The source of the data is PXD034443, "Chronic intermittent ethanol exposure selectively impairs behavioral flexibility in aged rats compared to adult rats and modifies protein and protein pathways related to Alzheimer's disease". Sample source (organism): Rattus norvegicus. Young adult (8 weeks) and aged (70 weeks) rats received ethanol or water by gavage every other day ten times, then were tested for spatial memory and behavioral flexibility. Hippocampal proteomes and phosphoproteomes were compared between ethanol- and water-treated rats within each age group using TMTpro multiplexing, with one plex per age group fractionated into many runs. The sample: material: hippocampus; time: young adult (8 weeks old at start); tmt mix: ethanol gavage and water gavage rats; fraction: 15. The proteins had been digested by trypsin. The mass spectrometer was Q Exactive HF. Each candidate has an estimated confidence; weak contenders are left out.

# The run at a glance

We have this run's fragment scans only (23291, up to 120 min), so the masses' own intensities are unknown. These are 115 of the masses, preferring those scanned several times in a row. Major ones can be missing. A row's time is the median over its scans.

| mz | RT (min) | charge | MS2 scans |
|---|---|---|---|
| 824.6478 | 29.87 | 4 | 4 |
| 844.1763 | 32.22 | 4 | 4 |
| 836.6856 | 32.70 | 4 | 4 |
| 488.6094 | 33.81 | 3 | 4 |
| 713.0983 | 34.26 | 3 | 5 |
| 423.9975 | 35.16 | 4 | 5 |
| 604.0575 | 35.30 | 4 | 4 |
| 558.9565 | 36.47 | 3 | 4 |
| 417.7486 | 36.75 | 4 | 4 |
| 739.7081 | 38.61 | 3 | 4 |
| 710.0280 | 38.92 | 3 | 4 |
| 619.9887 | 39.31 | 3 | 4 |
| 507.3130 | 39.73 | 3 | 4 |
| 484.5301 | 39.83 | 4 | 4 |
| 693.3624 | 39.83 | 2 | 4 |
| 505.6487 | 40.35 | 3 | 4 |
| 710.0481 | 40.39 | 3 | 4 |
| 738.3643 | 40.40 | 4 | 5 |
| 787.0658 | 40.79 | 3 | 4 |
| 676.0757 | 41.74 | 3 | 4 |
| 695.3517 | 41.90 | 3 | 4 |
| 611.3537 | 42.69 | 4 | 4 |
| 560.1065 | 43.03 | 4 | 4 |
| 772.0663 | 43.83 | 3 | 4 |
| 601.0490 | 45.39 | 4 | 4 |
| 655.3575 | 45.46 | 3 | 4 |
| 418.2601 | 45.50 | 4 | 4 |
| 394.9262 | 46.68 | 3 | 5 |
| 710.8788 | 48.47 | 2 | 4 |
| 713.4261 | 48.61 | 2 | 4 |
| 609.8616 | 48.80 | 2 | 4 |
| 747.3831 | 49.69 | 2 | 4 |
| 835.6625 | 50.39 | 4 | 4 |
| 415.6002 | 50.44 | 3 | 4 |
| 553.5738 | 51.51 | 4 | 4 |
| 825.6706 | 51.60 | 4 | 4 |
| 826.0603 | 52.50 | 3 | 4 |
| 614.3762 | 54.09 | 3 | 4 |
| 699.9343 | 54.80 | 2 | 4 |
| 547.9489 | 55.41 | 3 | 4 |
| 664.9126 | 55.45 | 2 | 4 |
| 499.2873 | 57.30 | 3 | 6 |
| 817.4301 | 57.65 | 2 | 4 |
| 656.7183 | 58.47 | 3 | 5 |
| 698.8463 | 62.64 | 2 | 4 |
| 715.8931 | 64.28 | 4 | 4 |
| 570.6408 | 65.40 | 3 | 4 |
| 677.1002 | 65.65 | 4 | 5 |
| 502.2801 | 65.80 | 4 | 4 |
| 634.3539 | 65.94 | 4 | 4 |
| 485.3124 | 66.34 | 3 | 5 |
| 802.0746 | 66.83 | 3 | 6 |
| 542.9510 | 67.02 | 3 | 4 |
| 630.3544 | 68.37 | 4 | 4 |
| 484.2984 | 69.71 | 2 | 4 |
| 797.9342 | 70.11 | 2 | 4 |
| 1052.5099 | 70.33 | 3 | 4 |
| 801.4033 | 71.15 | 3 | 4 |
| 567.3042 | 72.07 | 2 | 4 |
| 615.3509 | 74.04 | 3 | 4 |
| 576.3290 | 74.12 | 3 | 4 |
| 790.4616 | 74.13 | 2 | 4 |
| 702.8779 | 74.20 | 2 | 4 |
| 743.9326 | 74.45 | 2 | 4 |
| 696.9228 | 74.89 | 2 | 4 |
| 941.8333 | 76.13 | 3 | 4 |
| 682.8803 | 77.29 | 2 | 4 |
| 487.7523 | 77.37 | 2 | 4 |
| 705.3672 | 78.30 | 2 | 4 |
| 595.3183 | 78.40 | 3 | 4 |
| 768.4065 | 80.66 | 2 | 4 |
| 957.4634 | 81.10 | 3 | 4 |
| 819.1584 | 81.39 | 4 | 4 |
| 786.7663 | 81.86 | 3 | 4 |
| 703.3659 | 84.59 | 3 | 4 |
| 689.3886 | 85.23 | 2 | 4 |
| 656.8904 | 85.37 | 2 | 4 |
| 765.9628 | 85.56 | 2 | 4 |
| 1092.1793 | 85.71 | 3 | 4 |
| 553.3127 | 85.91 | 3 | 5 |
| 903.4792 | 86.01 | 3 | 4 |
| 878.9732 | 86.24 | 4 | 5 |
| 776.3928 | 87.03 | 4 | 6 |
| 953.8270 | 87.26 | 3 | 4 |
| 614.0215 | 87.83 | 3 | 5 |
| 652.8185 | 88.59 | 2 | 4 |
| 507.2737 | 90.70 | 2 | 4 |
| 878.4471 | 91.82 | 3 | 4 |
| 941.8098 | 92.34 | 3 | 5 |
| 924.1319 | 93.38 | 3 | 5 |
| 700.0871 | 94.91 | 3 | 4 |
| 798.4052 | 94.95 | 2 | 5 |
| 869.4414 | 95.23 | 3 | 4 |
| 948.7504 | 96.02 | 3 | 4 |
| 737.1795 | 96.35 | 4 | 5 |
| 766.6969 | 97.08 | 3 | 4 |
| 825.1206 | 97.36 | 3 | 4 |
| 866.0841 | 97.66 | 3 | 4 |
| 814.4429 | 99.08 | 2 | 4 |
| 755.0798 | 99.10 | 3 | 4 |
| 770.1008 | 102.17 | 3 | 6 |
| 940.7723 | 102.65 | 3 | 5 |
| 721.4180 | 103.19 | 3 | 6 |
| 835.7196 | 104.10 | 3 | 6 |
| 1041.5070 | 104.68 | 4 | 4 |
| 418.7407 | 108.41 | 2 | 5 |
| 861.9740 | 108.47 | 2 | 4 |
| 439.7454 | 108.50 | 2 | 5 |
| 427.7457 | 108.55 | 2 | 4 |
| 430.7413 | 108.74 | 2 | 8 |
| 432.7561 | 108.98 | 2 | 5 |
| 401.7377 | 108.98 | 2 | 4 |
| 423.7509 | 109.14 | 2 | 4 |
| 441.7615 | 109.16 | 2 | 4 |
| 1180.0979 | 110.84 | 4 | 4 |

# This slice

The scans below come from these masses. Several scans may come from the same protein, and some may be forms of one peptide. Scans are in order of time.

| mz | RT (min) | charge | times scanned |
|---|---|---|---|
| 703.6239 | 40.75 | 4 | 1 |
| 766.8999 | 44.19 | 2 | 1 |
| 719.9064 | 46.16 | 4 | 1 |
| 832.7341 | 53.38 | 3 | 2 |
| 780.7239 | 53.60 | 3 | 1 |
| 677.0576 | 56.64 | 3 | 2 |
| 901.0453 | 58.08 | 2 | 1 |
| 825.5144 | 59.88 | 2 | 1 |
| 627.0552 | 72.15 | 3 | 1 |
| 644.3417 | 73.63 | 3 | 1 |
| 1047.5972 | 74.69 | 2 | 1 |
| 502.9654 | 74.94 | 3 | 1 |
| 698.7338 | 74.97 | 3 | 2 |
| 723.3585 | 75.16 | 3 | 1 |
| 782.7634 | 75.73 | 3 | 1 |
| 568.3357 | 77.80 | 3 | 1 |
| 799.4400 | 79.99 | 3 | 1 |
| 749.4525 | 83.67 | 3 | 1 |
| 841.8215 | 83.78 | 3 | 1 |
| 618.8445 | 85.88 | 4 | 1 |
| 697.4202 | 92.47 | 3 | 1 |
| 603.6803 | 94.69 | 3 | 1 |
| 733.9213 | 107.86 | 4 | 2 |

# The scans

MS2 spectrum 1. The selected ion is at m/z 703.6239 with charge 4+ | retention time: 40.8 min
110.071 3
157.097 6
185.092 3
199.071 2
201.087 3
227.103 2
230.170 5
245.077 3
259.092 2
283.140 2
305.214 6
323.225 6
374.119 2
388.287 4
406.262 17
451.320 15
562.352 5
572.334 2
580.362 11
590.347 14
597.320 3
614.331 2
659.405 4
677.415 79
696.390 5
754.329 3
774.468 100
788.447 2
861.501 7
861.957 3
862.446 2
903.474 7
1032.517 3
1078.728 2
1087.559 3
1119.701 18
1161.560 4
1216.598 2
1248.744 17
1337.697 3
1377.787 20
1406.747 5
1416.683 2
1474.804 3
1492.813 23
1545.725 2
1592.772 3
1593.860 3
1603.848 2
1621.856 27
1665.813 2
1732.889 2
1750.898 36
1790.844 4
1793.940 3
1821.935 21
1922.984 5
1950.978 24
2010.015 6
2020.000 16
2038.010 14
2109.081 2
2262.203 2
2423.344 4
Peptide call: (tmtpro)-TPSPK(tmtpro)EEDEEAESPPEK(tmtpro)
Confidence: near certain
Protein: Nuclear ubiquitous casein and cyclin-dependent kinase substrate 1 (Nucks1, Q9EPJ0)
Peak annotations:
451.32 y1
580.36 y2
677.42 y3
774.47 y4
861.50 y5
406.26 b1
590.35 b3
1119.70 b5
1248.74 b6
1377.79 b7
1492.81 b8
1621.86 b9
1750.90 b10
1821.94 b11
1950.98 b12
2038.01 b13
659.41 y3-18
1416.68 y10-18
1545.73 y11-18
572.33 b3-18
1474.80 b8-18
1603.85 b9-18
1732.89 b10-18
2020.00 b13-18
562.35 a3
1593.86 a9
1793.94 a11
1922.98 a12
2010.02 a13
157.10 internal PS-28
185.09 internal PS
201.09 internal EA
227.10 internal PE
245.08 internal ED
259.09 internal EE
374.12 internal EED
788.45 internal PK(tmtpro)EE
903.47 internal PK(tmtpro)EED
1032.52 internal PK(tmtpro)EEDE
305.21 intact tag

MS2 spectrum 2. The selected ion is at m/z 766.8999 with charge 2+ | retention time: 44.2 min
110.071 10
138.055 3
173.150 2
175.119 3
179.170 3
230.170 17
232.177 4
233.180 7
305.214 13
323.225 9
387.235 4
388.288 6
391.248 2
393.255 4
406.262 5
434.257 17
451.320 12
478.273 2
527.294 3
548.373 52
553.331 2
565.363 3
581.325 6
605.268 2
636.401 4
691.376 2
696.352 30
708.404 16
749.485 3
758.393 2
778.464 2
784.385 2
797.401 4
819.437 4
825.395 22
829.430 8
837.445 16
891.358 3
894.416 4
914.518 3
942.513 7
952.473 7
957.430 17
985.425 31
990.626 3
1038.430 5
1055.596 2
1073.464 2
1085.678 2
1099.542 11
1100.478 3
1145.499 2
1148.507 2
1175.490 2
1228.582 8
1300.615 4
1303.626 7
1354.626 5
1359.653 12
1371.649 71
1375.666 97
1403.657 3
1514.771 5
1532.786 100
Peptide call: (tmtpro)-EFDEC(cam)PK(tmtpro)
Confidence: near certain
Protein: Jouberin (Ahi1, Q6DTM3)
Peak annotations:
451.32 y1
548.37 y2
708.40 y3
837.45 y4
952.47 y5
1099.54 y6
434.26 b1
581.33 b2
696.35 b3
825.40 b4
985.43 b5
691.38 y3-17
819.44 y4-18
406.26 a1
553.33 a2
797.40 a4
957.43 a5
758.39 p-17^2+
1532.79 p
305.21 intact tag

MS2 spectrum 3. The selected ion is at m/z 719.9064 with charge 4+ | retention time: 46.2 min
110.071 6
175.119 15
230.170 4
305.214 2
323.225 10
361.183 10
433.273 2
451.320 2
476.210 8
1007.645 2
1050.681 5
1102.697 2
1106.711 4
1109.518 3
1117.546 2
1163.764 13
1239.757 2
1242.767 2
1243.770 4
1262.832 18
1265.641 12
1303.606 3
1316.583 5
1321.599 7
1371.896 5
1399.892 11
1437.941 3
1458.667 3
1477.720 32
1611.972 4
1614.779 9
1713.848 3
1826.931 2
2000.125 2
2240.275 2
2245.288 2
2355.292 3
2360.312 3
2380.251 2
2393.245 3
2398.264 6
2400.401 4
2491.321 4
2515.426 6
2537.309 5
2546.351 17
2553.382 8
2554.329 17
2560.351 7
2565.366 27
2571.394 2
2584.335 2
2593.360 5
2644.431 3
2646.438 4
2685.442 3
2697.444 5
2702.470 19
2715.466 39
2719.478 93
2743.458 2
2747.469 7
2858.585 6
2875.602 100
Peptide call: (tmtpro)-FRQLSILVHPDK(tmtpro)NQDDADR as its M+1 isotope
Confidence: very likely
Protein: DnaJ homolog subfamily C member 8 (Dnajc8, Q642C0)
Peak annotations:
175.12 y1
361.18 y3
476.21 y4
1265.64 y8
1477.72 y10
1614.78 y11
1713.85 y12
1826.93 y13
110.07 immonium H
305.21 intact tag

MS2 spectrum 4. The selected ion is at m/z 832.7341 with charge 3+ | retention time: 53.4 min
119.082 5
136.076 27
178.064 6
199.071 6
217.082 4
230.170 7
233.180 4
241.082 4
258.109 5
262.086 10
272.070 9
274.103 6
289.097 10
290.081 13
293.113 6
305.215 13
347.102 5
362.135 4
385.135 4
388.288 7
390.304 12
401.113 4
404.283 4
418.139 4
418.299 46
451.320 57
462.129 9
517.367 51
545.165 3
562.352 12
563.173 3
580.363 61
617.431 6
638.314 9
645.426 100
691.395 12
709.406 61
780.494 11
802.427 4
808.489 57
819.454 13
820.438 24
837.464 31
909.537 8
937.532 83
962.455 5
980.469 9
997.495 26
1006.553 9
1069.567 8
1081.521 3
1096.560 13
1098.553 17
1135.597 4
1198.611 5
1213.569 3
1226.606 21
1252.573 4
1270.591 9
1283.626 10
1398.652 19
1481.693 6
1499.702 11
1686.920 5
Peptide call: (tmtpro)-IVQYEC(cam)EGDTC(cam)QEEK(tmtpro)
Confidence: near certain
Protein: BRCA1-associated protein (Brap, A6J1D1)
Peak annotations:
451.32 y1
580.36 y2
709.41 y3
837.46 y4
997.50 y5
1213.57 y7
1270.59 y8
418.30 b1
517.37 b2
645.43 b3
808.49 b4
937.53 b5
1226.61 b7
1283.63 b8
1398.65 b9
1499.70 b10
562.35 y2-18
691.40 y3-18
819.45 y4-18
820.44 y4-17
980.47 y5-17
1081.52 y6-17
1252.57 y8-18
1481.69 b10-18
390.30 a1
617.43 a3
780.49 a4
909.54 a5
1198.61 a7
199.07 internal DT-18
217.08 internal DT
258.11 internal QE
262.09 internal TC(cam)
272.07 internal EC(cam)-18
274.10 internal GDT
289.10 internal C(cam)Q
290.08 internal EC(cam)
293.11 internal YE
347.10 internal C(cam)EG
418.14 internal C(cam)QE
462.13 internal C(cam)EGD
136.08 immonium Y
305.22 intact tag

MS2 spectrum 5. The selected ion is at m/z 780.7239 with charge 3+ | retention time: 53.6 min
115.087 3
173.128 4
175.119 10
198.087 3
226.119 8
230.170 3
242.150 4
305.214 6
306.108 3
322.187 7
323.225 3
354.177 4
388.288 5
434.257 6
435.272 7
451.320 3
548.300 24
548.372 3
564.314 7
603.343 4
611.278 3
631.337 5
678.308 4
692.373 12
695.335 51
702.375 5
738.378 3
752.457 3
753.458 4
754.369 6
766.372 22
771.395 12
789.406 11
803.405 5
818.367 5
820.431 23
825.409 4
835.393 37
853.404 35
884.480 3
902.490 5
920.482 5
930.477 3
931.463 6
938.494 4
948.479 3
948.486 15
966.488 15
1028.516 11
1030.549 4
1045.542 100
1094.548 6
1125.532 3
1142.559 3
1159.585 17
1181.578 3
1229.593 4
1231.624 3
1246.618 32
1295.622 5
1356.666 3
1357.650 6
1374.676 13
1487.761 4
Peptide call: (tmtpro)-ENM(ox)ASLQSNPQQQELFR
Confidence: near certain
Protein: Very long-chain specific acyl-CoA dehydrogenase, mitochondrial (Acadvl, P45953)
Peak annotations:
175.12 y1
322.19 y2
435.27 y3
564.31 y4
692.37 y5
820.43 y6
948.49 y7
1045.54 y8
1159.59 y9
1246.62 y10
1374.68 y11
1487.76 y12
434.26 b1
548.30 b2
695.34 b3
766.37 b4
853.40 b5
966.49 b6
1094.55 b7
1181.58 b8
1295.62 b9
803.41 y6-17
930.48 y7-18
931.46 y7-17
1028.52 y8-17
1142.56 y9-17
1229.59 y10-17
1356.67 y11-18
1357.65 y11-17
631.34 b3-64
678.31 b3-17
702.38 b4-64
789.41 b5-64
835.39 b5-18
902.49 b6-64
948.48 b6-18
1030.55 b7-64
1231.62 b9-64
738.38 a4
825.41 a5
938.49 a6
226.12 internal PQ
242.15 internal LQ
354.18 internal PQQ
611.28 internal PQQQE
305.21 intact tag

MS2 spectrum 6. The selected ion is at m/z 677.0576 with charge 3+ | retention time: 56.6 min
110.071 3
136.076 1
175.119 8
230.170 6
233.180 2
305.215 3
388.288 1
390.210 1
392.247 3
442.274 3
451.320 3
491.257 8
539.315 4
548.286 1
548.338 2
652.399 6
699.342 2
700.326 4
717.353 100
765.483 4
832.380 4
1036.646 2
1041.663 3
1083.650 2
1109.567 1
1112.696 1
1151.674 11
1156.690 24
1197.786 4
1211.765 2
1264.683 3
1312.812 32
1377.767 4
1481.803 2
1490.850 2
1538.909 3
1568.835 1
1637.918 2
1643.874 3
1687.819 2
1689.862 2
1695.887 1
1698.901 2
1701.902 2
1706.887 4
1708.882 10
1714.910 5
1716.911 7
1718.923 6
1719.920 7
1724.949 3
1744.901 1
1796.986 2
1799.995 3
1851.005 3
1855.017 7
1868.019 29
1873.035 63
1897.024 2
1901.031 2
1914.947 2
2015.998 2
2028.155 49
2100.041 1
Peptide call: (tmtpro)-SFLLK(tmtpro)DPETSQR
Confidence: near certain
Protein: Serine hydroxymethyltransferase (Shmt2, A6HQW0)
Peak annotations:
175.12 y1
390.21 y3
491.26 y4
717.35 y6
832.38 y7
1264.68 y8
1377.77 y9
1490.85 y10
1637.92 y11
392.25 b1
539.32 b2
652.40 b3
765.48 b4
1197.79 b5
1312.81 b6
1538.91 b8
699.34 y6-18
700.33 y6-17
548.34 internal K(tmtpro)D
305.22 intact tag

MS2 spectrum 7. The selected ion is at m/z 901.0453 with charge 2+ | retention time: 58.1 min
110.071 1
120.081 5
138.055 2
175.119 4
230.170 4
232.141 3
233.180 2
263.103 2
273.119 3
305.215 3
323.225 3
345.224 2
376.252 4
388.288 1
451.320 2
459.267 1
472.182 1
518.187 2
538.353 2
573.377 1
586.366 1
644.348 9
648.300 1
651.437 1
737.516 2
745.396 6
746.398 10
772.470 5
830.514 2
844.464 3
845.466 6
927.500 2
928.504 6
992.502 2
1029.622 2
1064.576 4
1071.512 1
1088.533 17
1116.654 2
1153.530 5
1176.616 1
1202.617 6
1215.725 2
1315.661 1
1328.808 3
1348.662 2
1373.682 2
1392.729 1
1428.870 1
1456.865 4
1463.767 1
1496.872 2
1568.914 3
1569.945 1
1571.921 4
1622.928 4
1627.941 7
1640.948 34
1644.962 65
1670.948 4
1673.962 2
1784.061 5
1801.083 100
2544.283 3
Peptide call: (tmtpro)-K(tmtpro)YESVLQLGR
Confidence: very likely
Protein: Arfaptin-2 (Arfip2, Q6AY65)
Peak annotations:
175.12 y1
232.14 y2
345.22 y3
586.37 y5
772.47 y7
1064.58 y9
737.52 b1
1029.62 b3
1116.65 b4
1215.73 b5
1328.81 b6
1456.87 b7
1569.95 b8
1428.87 a7
1801.08 p
305.22 intact tag

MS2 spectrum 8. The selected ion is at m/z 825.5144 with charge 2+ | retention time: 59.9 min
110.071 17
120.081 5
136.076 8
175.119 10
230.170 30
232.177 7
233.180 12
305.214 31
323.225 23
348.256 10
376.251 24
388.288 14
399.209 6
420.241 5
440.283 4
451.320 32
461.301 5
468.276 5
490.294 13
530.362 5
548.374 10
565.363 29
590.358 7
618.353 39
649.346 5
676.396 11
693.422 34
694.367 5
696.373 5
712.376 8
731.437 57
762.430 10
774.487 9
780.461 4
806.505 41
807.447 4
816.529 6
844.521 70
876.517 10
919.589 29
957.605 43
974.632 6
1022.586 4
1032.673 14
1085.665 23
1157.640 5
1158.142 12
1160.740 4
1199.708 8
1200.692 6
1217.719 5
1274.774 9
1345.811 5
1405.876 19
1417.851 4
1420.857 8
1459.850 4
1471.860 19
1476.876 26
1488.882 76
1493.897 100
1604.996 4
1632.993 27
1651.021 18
Peptide call: (tmtpro)-ANQLLLQNK(tmtpro)
Confidence: near certain
Protein: BRCA1-associated protein (Brap, A6J1D1)
Peak annotations:
451.32 y1
565.36 y2
693.42 y3
806.51 y4
919.59 y5
1032.67 y6
1160.74 y7
1274.77 y8
376.25 b1
490.29 b2
618.35 b3
731.44 b4
844.52 b5
957.61 b6
1085.67 b7
1199.71 b8
676.40 y3-17
348.26 a1
590.36 a3
816.53 a5
305.21 intact tag

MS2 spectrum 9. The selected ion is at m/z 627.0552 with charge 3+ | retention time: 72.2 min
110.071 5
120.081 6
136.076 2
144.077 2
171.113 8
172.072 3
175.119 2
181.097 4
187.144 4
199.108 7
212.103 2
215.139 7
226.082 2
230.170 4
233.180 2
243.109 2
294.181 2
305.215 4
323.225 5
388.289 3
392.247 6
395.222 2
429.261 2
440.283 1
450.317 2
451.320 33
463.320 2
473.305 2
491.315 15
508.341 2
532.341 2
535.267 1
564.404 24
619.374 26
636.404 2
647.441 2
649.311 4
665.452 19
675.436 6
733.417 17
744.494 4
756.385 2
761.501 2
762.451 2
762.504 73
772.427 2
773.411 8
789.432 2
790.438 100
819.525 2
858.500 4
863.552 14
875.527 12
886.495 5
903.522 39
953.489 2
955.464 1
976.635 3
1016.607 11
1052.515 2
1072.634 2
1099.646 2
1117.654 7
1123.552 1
Peptide call: (tmtpro)-SVQNGLLTPTLK(tmtpro)
Confidence: near certain
Protein: Long-chain-fatty-acid--CoA ligase 6 (Acsl6, P33124)
Peak annotations:
451.32 y1
564.40 y2
665.45 y3
762.50 y4
863.55 y5
976.64 y6
392.25 b1
491.32 b2
619.37 b3
733.42 b4
790.44 b5
903.52 b6
1016.61 b7
1117.65 b8
647.44 y3-18
744.49 y4-18
473.31 b2-18
772.43 b5-18
773.41 b5-17
886.50 b6-17
1099.65 b8-18
463.32 a2
875.53 a6
144.08 internal NG-28
171.11 internal GL
172.07 internal NG
181.10 internal TP-18
187.14 internal LT-28
199.11 internal TP
215.14 internal LT
243.11 internal QN
305.22 intact tag

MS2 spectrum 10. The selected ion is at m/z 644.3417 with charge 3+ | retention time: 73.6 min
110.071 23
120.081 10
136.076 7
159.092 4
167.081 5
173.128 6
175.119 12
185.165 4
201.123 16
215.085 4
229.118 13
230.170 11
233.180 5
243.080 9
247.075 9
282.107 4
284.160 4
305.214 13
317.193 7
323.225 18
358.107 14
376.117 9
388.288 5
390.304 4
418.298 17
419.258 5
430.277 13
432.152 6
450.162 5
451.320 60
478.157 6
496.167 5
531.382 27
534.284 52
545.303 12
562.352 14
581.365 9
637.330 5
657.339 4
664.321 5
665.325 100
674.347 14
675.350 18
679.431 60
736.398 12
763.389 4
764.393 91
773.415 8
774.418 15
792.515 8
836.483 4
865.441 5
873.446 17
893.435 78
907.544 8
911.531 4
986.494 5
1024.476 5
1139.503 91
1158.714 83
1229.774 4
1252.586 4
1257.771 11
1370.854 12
Peptide call: (tmtpro)-NDMVEMDIVEK(tmtpro)
Confidence: near certain
Protein: Kinesin-associated protein 3 (Kifap3, A0A0G2K0P1)
Peak annotations:
451.32 y1
679.43 y3
792.52 y4
907.54 y5
419.26 b1
534.28 b2
665.33 b3
764.39 b4
893.44 b5
1024.48 b6
1139.50 b7
1252.59 b8
562.35 y2-18
637.33 a3
736.40 a4
865.44 a5
201.12 internal VE-28
229.12 internal VE
247.08 internal DM
358.11 internal EMD-18
376.12 internal EMD
305.21 intact tag

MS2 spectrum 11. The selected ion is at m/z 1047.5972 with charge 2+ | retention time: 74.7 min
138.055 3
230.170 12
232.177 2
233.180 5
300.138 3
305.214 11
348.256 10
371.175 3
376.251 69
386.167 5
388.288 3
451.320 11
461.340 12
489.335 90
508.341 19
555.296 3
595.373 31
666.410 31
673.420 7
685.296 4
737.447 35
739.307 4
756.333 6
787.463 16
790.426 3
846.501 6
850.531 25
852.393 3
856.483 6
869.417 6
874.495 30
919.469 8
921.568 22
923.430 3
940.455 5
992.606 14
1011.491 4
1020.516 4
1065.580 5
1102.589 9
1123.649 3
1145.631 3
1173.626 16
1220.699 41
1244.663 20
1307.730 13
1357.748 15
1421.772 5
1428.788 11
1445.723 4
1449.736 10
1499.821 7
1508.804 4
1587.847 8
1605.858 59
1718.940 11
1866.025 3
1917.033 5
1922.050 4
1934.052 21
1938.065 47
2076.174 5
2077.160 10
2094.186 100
Peptide call: (tmtpro)-ALPSNSPMAALAASGK(tmtpro)
Confidence: near certain
Protein: Vesicle-associated membrane protein-associated protein B (Vapb, Q9Z269)
Peak annotations:
451.32 y1
508.34 y2
595.37 y3
666.41 y4
737.45 y5
850.53 y6
921.57 y7
992.61 y8
1123.65 y9
1220.70 y10
1307.73 y11
1421.77 y12
1508.80 y13
1605.86 y14
1718.94 y15
376.25 b1
489.34 b2
673.42 b4
787.46 b5
874.50 b6
1102.59 b8
1173.63 b9
1244.66 b10
1357.75 b11
1428.79 b12
1499.82 b13
1587.85 y14-18
856.48 b6-18
348.26 a1
461.34 a2
846.50 a6
1145.63 a9
2094.19 p
300.14 internal PMA
371.18 internal PMAA
386.17 internal PSNS
555.30 internal PMAALA
305.21 intact tag

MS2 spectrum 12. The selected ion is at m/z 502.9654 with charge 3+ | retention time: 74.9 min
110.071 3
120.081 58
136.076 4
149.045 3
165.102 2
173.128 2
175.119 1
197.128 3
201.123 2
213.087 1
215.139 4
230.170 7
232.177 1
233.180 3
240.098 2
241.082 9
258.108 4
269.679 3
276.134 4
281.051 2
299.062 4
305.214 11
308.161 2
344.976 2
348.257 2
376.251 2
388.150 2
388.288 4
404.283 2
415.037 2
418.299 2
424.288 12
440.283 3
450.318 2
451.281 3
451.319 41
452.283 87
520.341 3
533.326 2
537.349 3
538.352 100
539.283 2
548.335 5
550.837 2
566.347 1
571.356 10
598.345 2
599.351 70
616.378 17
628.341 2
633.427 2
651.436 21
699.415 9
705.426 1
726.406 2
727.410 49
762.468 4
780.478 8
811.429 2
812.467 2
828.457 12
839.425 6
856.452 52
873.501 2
Peptide call: (tmtpro)-FFQELSK(tmtpro)
Confidence: very likely
Could also be: (tmtpro)-FFQEISK(tmtpro) (long shot)
The sequence fits with Ile and with Leu.
Protein: N-terminal kinase-like protein (Scyl1, Q5M9F8)
Peak annotations under the best match:
451.32 y1
538.35 y2
269.68 y2^2+
651.44 y3
780.48 y4
452.28 b1
599.35 b2
727.41 b3
856.45 b4
520.34 y2-18
633.43 y3-18
762.47 y4-18
839.43 b4-17
424.29 a1
571.36 a2
699.42 a3
828.46 a4
173.13 internal LS-28
201.12 internal LS
240.10 internal QE-18
258.11 internal QE
276.13 internal FQ
120.08 immonium F
305.21 intact tag

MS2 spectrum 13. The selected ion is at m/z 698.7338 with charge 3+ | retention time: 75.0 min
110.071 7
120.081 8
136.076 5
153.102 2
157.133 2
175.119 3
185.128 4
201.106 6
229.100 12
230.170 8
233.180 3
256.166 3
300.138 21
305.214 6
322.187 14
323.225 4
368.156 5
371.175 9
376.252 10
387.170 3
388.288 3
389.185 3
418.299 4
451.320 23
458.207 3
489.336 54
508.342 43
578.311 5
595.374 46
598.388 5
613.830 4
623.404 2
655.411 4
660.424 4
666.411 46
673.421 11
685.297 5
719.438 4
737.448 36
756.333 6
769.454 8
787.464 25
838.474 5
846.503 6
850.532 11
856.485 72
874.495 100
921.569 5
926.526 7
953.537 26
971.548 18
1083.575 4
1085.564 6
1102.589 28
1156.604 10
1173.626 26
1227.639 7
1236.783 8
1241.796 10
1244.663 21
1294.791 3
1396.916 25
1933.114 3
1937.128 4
The same neutral mass as scan 11, in a different charge state and at about the same time. The peaks in common include scan 11's b10, y1, y2, y3, y4, y5, y6 and y7.
Peptide call: (tmtpro)-ALPSNSPMAALAASGK(tmtpro)
Confidence: near certain
Protein: Vesicle-associated membrane protein-associated protein B (Vapb, Q9Z269)
Peak annotations:
451.32 y1
508.34 y2
595.37 y3
666.41 y4
737.45 y5
850.53 y6
921.57 y7
376.25 b1
489.34 b2
673.42 b4
787.46 b5
874.50 b6
971.55 b7
1102.59 b8
1173.63 b9
1244.66 b10
719.44 y5-18
655.41 b4-18
769.45 b5-18
856.49 b6-18
953.54 b7-18
1085.56 b8-17
1156.60 b9-17
1227.64 b10-17
846.50 a6
157.13 internal AL-28
185.13 internal AL
201.11 internal PM-28
229.10 internal PM
256.17 internal AAL
300.14 internal PMA
371.18 internal PMAA
387.17 internal SPMA
305.21 intact tag

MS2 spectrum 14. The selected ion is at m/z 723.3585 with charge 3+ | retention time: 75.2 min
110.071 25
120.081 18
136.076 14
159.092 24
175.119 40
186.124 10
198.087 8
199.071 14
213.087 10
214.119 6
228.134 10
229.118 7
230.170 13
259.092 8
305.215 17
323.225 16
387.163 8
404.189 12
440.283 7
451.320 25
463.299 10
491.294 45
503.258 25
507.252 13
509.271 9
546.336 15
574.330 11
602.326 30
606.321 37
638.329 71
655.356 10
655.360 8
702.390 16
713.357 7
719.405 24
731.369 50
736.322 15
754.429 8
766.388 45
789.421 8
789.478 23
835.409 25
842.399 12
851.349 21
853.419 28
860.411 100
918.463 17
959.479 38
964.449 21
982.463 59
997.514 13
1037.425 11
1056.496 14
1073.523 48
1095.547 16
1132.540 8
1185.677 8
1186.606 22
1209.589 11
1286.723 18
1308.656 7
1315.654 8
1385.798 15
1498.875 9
Peptide call: (tmtpro)-WM(ox)QSELNVEEVVNDR
Confidence: near certain
Protein: Protein MIX23 (Mix23, A0A8I5ZWL7)
Peak annotations:
175.12 y1
404.19 y3
503.26 y4
602.33 y5
731.37 y6
860.41 y7
959.48 y8
1073.52 y9
1186.61 y10
1315.65 y11
491.29 b1
638.33 b2
766.39 b3
853.42 b4
982.46 b5
1095.55 b6
1209.59 b7
1308.66 b8
387.16 y3-17
713.36 y6-18
842.40 y7-18
1056.50 y9-17
574.33 b2-64
702.39 b3-64
789.42 b4-64
835.41 b4-18
918.46 b5-64
964.45 b5-18
463.30 a1
186.12 internal NV-28
214.12 internal NV
228.13 internal LN
229.12 internal VE
259.09 internal EE
159.09 immonium W
305.22 intact tag

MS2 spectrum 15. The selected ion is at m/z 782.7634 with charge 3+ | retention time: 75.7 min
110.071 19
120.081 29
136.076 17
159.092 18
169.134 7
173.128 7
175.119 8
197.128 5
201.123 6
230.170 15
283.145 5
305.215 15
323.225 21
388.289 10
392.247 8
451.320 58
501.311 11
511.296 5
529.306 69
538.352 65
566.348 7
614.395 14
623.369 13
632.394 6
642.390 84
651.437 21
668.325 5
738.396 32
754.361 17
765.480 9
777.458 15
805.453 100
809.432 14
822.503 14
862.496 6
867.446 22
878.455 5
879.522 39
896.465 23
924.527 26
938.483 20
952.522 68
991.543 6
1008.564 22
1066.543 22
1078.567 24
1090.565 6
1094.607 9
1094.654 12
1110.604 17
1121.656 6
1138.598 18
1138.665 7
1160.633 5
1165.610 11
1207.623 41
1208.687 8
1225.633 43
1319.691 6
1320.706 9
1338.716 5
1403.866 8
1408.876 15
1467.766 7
Peptide call: (tmtpro)-SHIYFWSLEGGNLSK(tmtpro)
Confidence: near certain
Protein: EMAP like 2 (Eml2, A0A8L2QPN8)
Peak annotations:
451.32 y1
538.35 y2
651.44 y3
765.48 y4
822.50 y5
879.52 y6
1008.56 y7
1121.66 y8
1208.69 y9
392.25 b1
529.31 b2
642.39 b3
805.45 b4
952.52 b5
1138.60 b6
1225.63 b7
1338.72 b8
1467.77 b9
862.50 y6-17
991.54 y7-17
511.30 b2-18
1207.62 b7-18
1320.71 b8-18
501.31 a2
614.40 a3
777.46 a4
924.53 a5
1110.60 a6
173.13 internal SL-28
201.12 internal SL
110.07 immonium H
120.08 immonium F
136.08 immonium Y
159.09 immonium W
305.22 intact tag

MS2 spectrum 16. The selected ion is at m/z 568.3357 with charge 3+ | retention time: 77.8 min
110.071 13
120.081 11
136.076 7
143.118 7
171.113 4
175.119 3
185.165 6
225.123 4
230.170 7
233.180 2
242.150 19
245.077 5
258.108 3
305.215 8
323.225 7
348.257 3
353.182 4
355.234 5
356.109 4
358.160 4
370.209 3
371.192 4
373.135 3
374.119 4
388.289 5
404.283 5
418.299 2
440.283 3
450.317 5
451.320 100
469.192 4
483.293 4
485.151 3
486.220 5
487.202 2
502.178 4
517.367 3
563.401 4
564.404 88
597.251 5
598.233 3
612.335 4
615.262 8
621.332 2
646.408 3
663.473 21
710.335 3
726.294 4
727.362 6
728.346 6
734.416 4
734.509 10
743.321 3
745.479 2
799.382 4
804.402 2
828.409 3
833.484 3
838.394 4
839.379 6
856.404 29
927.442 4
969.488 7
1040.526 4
Peptide call: LQLQEDELAVLK(tmtpro)
Confidence: near certain
Protein: EMAP like 2 (Eml2, A0A8L2QPN8)
Peak annotations:
451.32 y1
564.40 y2
663.47 y3
734.51 y4
242.15 b2
355.23 b3
483.29 b4
612.34 b5
727.36 b6
856.40 b7
969.49 b8
1040.53 b9
225.12 b2-17
710.34 b6-17
838.39 b7-18
839.38 b7-17
828.41 a7
143.12 internal AV-28
171.11 internal AV
245.08 internal ED
258.11 internal QE
353.18 internal LQE-18
356.11 internal EDE-18
358.16 internal DEL
370.21 internal QLQ
371.19 internal LQE
373.14 internal QED
374.12 internal EDE
486.22 internal LQED
487.20 internal EDEL
502.18 internal QEDE
305.22 intact tag

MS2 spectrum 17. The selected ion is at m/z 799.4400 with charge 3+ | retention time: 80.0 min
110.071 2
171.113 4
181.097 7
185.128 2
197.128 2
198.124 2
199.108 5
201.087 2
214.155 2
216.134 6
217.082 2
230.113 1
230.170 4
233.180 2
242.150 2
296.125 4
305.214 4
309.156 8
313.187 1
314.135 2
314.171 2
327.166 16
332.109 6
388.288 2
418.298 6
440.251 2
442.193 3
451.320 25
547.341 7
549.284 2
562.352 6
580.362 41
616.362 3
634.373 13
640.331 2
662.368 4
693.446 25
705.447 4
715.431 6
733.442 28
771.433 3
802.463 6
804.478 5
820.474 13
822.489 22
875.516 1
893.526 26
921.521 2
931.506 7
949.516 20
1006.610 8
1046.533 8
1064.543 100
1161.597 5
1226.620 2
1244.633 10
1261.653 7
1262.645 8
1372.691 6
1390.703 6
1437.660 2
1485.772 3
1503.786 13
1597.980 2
Peptide call: (tmtpro)-LESVSEDPTQLAEIEK(tmtpro)
Confidence: near certain
Protein: N-terminal kinase-like protein (Scyl1, Q5M9F8)
Peak annotations:
451.32 y1
580.36 y2
693.45 y3
822.49 y4
893.53 y5
1006.61 y6
418.30 b1
547.34 b2
634.37 b3
733.44 b4
820.47 b5
949.52 b6
1064.54 b7
1161.60 b8
1262.65 b9
1390.70 b10
1503.79 b11
562.35 y2-18
804.48 y4-18
875.52 y5-18
616.36 b3-18
715.43 b4-18
802.46 b5-18
931.51 b6-18
1046.53 b7-18
1244.63 b9-18
1372.69 b10-18
1485.77 b11-18
705.45 a4
921.52 a6
171.11 internal PT-28
181.10 internal PT-18
185.13 internal LA
199.11 internal PT
201.09 internal AE
214.16 internal QL-28
217.08 internal ES
230.11 internal TQ
242.15 internal QL
296.13 internal DPT-18
309.16 internal PTQ-18
313.19 internal QLA
314.14 internal DPT
314.17 internal LAE
327.17 internal PTQ
332.11 internal SED
440.25 internal PTQL
442.19 internal DPTQ
640.33 internal PTQLAE
305.21 intact tag

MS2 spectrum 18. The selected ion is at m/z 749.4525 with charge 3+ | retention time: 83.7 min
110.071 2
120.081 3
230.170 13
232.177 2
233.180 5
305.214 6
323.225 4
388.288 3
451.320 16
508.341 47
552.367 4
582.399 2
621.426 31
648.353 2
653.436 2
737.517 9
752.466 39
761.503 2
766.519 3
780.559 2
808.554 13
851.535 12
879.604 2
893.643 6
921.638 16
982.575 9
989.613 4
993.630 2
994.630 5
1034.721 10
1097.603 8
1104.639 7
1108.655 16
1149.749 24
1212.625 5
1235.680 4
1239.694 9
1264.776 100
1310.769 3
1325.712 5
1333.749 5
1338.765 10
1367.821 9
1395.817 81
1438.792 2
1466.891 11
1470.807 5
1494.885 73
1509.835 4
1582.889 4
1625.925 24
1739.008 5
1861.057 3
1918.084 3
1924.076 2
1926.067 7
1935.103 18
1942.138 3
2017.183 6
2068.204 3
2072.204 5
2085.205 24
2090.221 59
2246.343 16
Peptide call: (tmtpro)-K(tmtpro)AILDDMVMLGK(tmtpro)
Confidence: near certain
Protein: Long-chain-fatty-acid--CoA ligase 6 (Acsl6, P33124)
Peak annotations:
451.32 y1
508.34 y2
621.43 y3
752.47 y4
851.54 y5
982.58 y6
1097.60 y7
1212.63 y8
1325.71 y9
1438.79 y10
1509.84 y11
737.52 b1
808.55 b2
921.64 b3
1034.72 b4
1149.75 b5
1264.78 b6
1395.82 b7
1494.89 b8
1625.93 b9
1739.01 b10
780.56 a2
893.64 a3
1367.82 a7
1466.89 a8
2246.34 p
305.21 intact tag

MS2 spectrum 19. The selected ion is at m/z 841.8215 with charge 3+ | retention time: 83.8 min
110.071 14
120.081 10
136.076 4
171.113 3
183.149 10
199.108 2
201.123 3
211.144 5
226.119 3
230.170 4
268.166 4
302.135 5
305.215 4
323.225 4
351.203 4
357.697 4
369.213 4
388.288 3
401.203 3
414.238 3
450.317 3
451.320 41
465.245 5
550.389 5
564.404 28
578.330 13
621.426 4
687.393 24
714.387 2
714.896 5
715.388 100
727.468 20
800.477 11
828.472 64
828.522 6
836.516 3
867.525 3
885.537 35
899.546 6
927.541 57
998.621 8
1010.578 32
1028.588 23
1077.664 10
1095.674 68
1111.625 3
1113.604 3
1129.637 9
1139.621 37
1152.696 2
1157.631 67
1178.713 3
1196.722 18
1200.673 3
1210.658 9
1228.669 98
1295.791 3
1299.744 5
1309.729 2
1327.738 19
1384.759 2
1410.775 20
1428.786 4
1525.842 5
Peptide call: (tmtpro)-C(cam)LHIVTEAVTPLGTYLK(tmtpro)
Confidence: near certain
Protein: N-terminal kinase-like protein (Scyl1, Q5M9F8)
Peak annotations:
451.32 y1
564.40 y2
727.47 y3
828.52 y4
885.54 y5
998.62 y6
1095.67 y7
1196.72 y8
1295.79 y9
465.25 b1
578.33 b2
715.39 b3
828.47 b4
927.54 b5
1028.59 b6
1157.63 b7
1228.67 b8
1327.74 b9
1428.79 b10
714.90 b10^2+
1525.84 b11
867.53 y5-18
1077.66 y7-18
1178.71 y8-18
1010.58 b6-18
1139.62 b7-18
1210.66 b8-18
1309.73 b9-18
1410.78 b10-18
687.39 a3
800.48 a4
899.55 a5
1129.64 a7
1200.67 a8
1299.74 a9
171.11 internal AV
183.15 internal PL-28
199.11 internal TP
201.12 internal VT
211.14 internal PL
268.17 internal PLG
302.14 internal TEA
369.21 internal AVTP
401.20 internal VTEA
110.07 immonium H
136.08 immonium Y
305.22 intact tag

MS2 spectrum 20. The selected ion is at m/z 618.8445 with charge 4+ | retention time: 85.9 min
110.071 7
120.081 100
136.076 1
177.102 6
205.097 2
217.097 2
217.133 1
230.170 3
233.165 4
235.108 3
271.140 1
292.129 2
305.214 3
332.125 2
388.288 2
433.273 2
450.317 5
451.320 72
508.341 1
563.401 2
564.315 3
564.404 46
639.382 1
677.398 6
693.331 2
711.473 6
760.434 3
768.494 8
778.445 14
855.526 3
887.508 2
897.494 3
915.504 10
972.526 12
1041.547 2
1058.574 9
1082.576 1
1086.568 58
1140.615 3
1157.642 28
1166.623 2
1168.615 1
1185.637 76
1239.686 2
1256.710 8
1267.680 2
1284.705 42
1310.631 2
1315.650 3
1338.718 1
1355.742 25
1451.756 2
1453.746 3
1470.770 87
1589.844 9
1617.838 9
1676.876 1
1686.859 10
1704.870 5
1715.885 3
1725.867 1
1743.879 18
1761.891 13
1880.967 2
Peptide call: (tmtpro)-GAMLTHGNVVADFSGFLK(tmtpro)
Confidence: near certain
Protein: Long-chain-fatty-acid--CoA ligase 6 (Acsl6, P33124)
Peak annotations:
451.32 y1
564.40 y2
711.47 y3
768.49 y4
855.53 y5
433.27 b2
564.32 b3
677.40 b4
778.45 b5
915.50 b6
972.53 b7
1086.57 b8
1185.64 b9
1284.71 b10
1355.74 b11
1470.77 b12
1617.84 b13
1704.87 b14
1761.89 b15
760.43 b5-18
897.49 b6-18
1168.62 b9-17
1267.68 b10-17
1338.72 b11-17
1453.75 b12-17
1686.86 b14-18
1743.88 b15-18
887.51 a6
1058.57 a8
1157.64 a9
1256.71 a10
1589.84 a13
1676.88 a14
177.10 internal GF-28
205.10 internal GF
217.10 internal FS-18
235.11 internal FS
271.14 internal GNV
292.13 internal FSG
110.07 immonium H
120.08 immonium F
305.21 intact tag

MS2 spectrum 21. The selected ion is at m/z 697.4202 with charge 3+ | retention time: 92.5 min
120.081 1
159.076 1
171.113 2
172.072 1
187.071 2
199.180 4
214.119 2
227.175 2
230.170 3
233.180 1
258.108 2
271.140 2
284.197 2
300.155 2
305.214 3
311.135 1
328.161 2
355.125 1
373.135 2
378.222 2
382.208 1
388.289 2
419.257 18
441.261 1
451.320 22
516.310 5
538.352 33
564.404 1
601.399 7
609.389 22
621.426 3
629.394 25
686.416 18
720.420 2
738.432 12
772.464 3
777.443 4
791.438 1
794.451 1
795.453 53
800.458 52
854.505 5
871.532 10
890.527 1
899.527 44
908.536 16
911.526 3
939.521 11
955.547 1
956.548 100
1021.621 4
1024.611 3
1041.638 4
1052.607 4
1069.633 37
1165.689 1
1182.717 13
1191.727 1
Peptide call: (tmtpro)-NPLGNVGLLIGEASK(tmtpro)
Confidence: near certain
Protein: Very long-chain specific acyl-CoA dehydrogenase, mitochondrial (Acadvl, P45953)
Peak annotations:
451.32 y1
538.35 y2
609.39 y3
738.43 y4
795.45 y5
908.54 y6
1021.62 y7
1191.73 y9
419.26 b1
516.31 b2
629.39 b3
686.42 b4
800.46 b5
899.53 b6
956.55 b7
1069.63 b8
1182.72 b9
720.42 y4-18
777.44 y5-18
890.53 y6-18
939.52 b7-17
1052.61 b8-17
1165.69 b9-17
601.40 a3
772.46 a5
871.53 a6
1041.64 a8
159.08 internal AS
171.11 internal LG
172.07 internal GN
187.07 internal GE
199.18 internal LL-28
214.12 internal NV
227.18 internal LL
258.11 internal GEA
271.14 internal GNV
284.20 internal GLL
300.16 internal IGE
328.16 internal GNVG
382.21 internal PLGN
305.21 intact tag

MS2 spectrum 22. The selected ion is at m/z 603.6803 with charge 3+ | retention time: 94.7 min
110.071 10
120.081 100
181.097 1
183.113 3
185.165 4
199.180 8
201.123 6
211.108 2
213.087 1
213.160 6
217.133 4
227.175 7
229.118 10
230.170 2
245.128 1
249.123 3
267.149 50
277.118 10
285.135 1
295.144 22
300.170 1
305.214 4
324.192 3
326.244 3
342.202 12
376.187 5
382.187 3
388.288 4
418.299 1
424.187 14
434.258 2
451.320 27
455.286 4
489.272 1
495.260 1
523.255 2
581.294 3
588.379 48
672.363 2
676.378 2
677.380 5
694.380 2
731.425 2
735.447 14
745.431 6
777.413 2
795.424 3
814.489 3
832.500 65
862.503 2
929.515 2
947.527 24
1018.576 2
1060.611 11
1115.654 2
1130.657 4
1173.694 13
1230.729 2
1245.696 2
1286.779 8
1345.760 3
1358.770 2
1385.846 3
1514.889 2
Peptide call: FFEVILIDPFHK(tmtpro)
Confidence: near certain
Protein: Large ribosomal subunit protein eL15 (Rpl15, P61314)
Peak annotations:
451.32 y1
588.38 y2
735.45 y3
832.50 y4
947.53 y5
1060.61 y6
1173.69 y7
1286.78 y8
1385.85 y9
1514.89 y10
295.14 b2
424.19 b3
523.26 b4
862.50 b7
814.49 y4-18
929.52 y5-18
267.15 a2
495.26 a4
185.17 internal VI-28
199.18 internal IL-28
201.12 internal EV-28
211.11 internal EV-18
213.09 internal DP
213.16 internal VI
217.13 internal PF-28
227.18 internal IL
229.12 internal EV
245.13 internal PF
249.12 internal FE-28
277.12 internal FE
285.14 internal FH
324.19 internal EVI-18
326.24 internal VIL
342.20 internal EVI
376.19 internal FEV
382.19 internal PFH
455.29 internal EVIL
489.27 internal FEVI
110.07 immonium H
120.08 immonium F
305.21 intact tag

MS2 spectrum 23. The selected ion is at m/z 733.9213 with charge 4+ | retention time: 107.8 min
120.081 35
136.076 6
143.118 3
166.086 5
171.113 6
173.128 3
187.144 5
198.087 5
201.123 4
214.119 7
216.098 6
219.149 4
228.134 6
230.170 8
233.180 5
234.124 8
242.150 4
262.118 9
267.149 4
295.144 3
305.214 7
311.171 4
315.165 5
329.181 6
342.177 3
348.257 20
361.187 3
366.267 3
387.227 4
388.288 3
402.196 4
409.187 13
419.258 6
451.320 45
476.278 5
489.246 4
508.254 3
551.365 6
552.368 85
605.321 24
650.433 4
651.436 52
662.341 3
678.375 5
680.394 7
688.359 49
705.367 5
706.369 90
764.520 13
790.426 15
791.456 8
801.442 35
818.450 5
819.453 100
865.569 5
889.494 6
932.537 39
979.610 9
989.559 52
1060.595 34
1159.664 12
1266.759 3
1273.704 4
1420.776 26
Peptide call: (tmtpro)-NGETLLGAVNFFVSSINTLVTK(tmtpro)
Confidence: near certain
Protein: Arfaptin-2 (Arfip2, Q6AY65)
Peak annotations:
451.32 y1
552.37 y2
651.44 y3
764.52 y4
865.57 y5
979.61 y6
1266.76 y9
419.26 b1
476.28 b2
605.32 b3
706.37 b4
819.45 b5
932.54 b6
989.56 b7
1060.60 b8
1159.66 b9
1273.70 b10
1420.78 b11
688.36 b4-18
801.44 b5-18
678.38 a4
791.46 a5
143.12 internal LG-28
171.11 internal LG
173.13 internal SI-28
198.09 internal NT-18
201.12 internal SI
214.12 internal VN
216.10 internal NT
228.13 internal IN
234.12 internal NF-28
242.15 internal LGA
262.12 internal NF
267.15 internal FF-28
295.14 internal FF
311.17 internal INT-18
315.17 internal SIN
329.18 internal INT
342.18 internal GAVN
361.19 internal VNF
387.23 internal VSSI
402.20 internal SSIN
409.19 internal NFF
508.25 internal VNFF
120.08 immonium F
305.21 intact tag

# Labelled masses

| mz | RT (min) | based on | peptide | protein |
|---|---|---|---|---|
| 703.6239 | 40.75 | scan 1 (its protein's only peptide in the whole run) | (tmtpro)-TPSPK(tmtpro)EEDEEAESPPEK(tmtpro) | Nucks1 (rests on one peptide) |
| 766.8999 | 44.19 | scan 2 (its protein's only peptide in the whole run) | (tmtpro)-EFDEC(cam)PK(tmtpro) | Ahi1 (rests on one peptide) |
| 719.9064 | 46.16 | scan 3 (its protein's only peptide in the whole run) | (tmtpro)-FRQLSILVHPDK(tmtpro)NQDDADR as its M+1 isotope | Dnajc8 (rests on one peptide) |
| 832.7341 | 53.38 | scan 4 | (tmtpro)-IVQYEC(cam)EGDTC(cam)QEEK(tmtpro) | Brap |
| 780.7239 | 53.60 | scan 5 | (tmtpro)-ENM(ox)ASLQSNPQQQELFR | Acadvl |
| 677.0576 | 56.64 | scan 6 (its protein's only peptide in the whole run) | (tmtpro)-SFLLK(tmtpro)DPETSQR | Shmt2 (rests on one peptide) |
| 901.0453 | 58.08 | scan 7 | (tmtpro)-K(tmtpro)YESVLQLGR | Arfip2 |
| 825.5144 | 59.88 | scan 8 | (tmtpro)-ANQLLLQNK(tmtpro) | Brap |
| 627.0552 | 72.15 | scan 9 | (tmtpro)-SVQNGLLTPTLK(tmtpro) | Acsl6 |
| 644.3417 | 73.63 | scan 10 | (tmtpro)-NDMVEMDIVEK(tmtpro) | Kifap3 |
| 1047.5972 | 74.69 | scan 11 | (tmtpro)-ALPSNSPMAALAASGK(tmtpro) | Vapb |
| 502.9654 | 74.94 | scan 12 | (tmtpro)-FFQELSK(tmtpro) | Scyl1 |
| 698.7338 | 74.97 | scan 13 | (tmtpro)-ALPSNSPMAALAASGK(tmtpro) | Vapb |
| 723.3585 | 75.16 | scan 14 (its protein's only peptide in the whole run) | (tmtpro)-WM(ox)QSELNVEEVVNDR | Mix23 (rests on one peptide) |
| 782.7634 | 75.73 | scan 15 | (tmtpro)-SHIYFWSLEGGNLSK(tmtpro) | Eml2 |
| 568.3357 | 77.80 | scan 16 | LQLQEDELAVLK(tmtpro) | Eml2 |
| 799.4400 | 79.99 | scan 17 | (tmtpro)-LESVSEDPTQLAEIEK(tmtpro) | Scyl1 |
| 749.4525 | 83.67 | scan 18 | (tmtpro)-K(tmtpro)AILDDMVMLGK(tmtpro) | Acsl6 |
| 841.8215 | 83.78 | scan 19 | (tmtpro)-C(cam)LHIVTEAVTPLGTYLK(tmtpro) | Scyl1 |
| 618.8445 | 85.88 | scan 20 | (tmtpro)-GAMLTHGNVVADFSGFLK(tmtpro) | Acsl6 |
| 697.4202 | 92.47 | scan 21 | (tmtpro)-NPLGNVGLLIGEASK(tmtpro) | Acadvl |
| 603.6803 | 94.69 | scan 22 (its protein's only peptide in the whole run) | FFEVILIDPFHK(tmtpro) | Rpl15 (rests on one peptide) |
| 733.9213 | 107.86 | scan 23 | (tmtpro)-NGETLLGAVNFFVSSINTLVTK(tmtpro) | Arfip2 |

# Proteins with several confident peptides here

- Scans 4 and 8: 2 peptides of BRCA1-associated protein (Brap, A6J1D1). These scans cover residues 385-399 and 498-506 of its 591 residues.
- Scans 5 and 21: 2 peptides of Very long-chain specific acyl-CoA dehydrogenase, mitochondrial (Acadvl, P45953). These scans cover residues 493-507 and 616-632 of its 655 residues.
- Scans 7 and 23: 2 peptides of Arfaptin-2 (Arfip2, Q6AY65). These scans cover residues 139-148 and 195-216 of its 341 residues.
- Scans 9, 18 and 20: 3 peptides of Long-chain-fatty-acid--CoA ligase 6 (Acsl6, P33124). These scans cover residues 285-302, 632-643 and 664-675 of its 697 residues.
- Scans 12, 17 and 19: 3 peptides of N-terminal kinase-like protein (Scyl1, Q5M9F8). These scans cover residues 88-104, 293-299 and 537-552 of its 807 residues.
- Scans 15 and 16: 2 peptides of EMAP like 2 (Eml2, A0A8L2QPN8). These scans cover residues 72-83 and 419-433 of its 841 residues.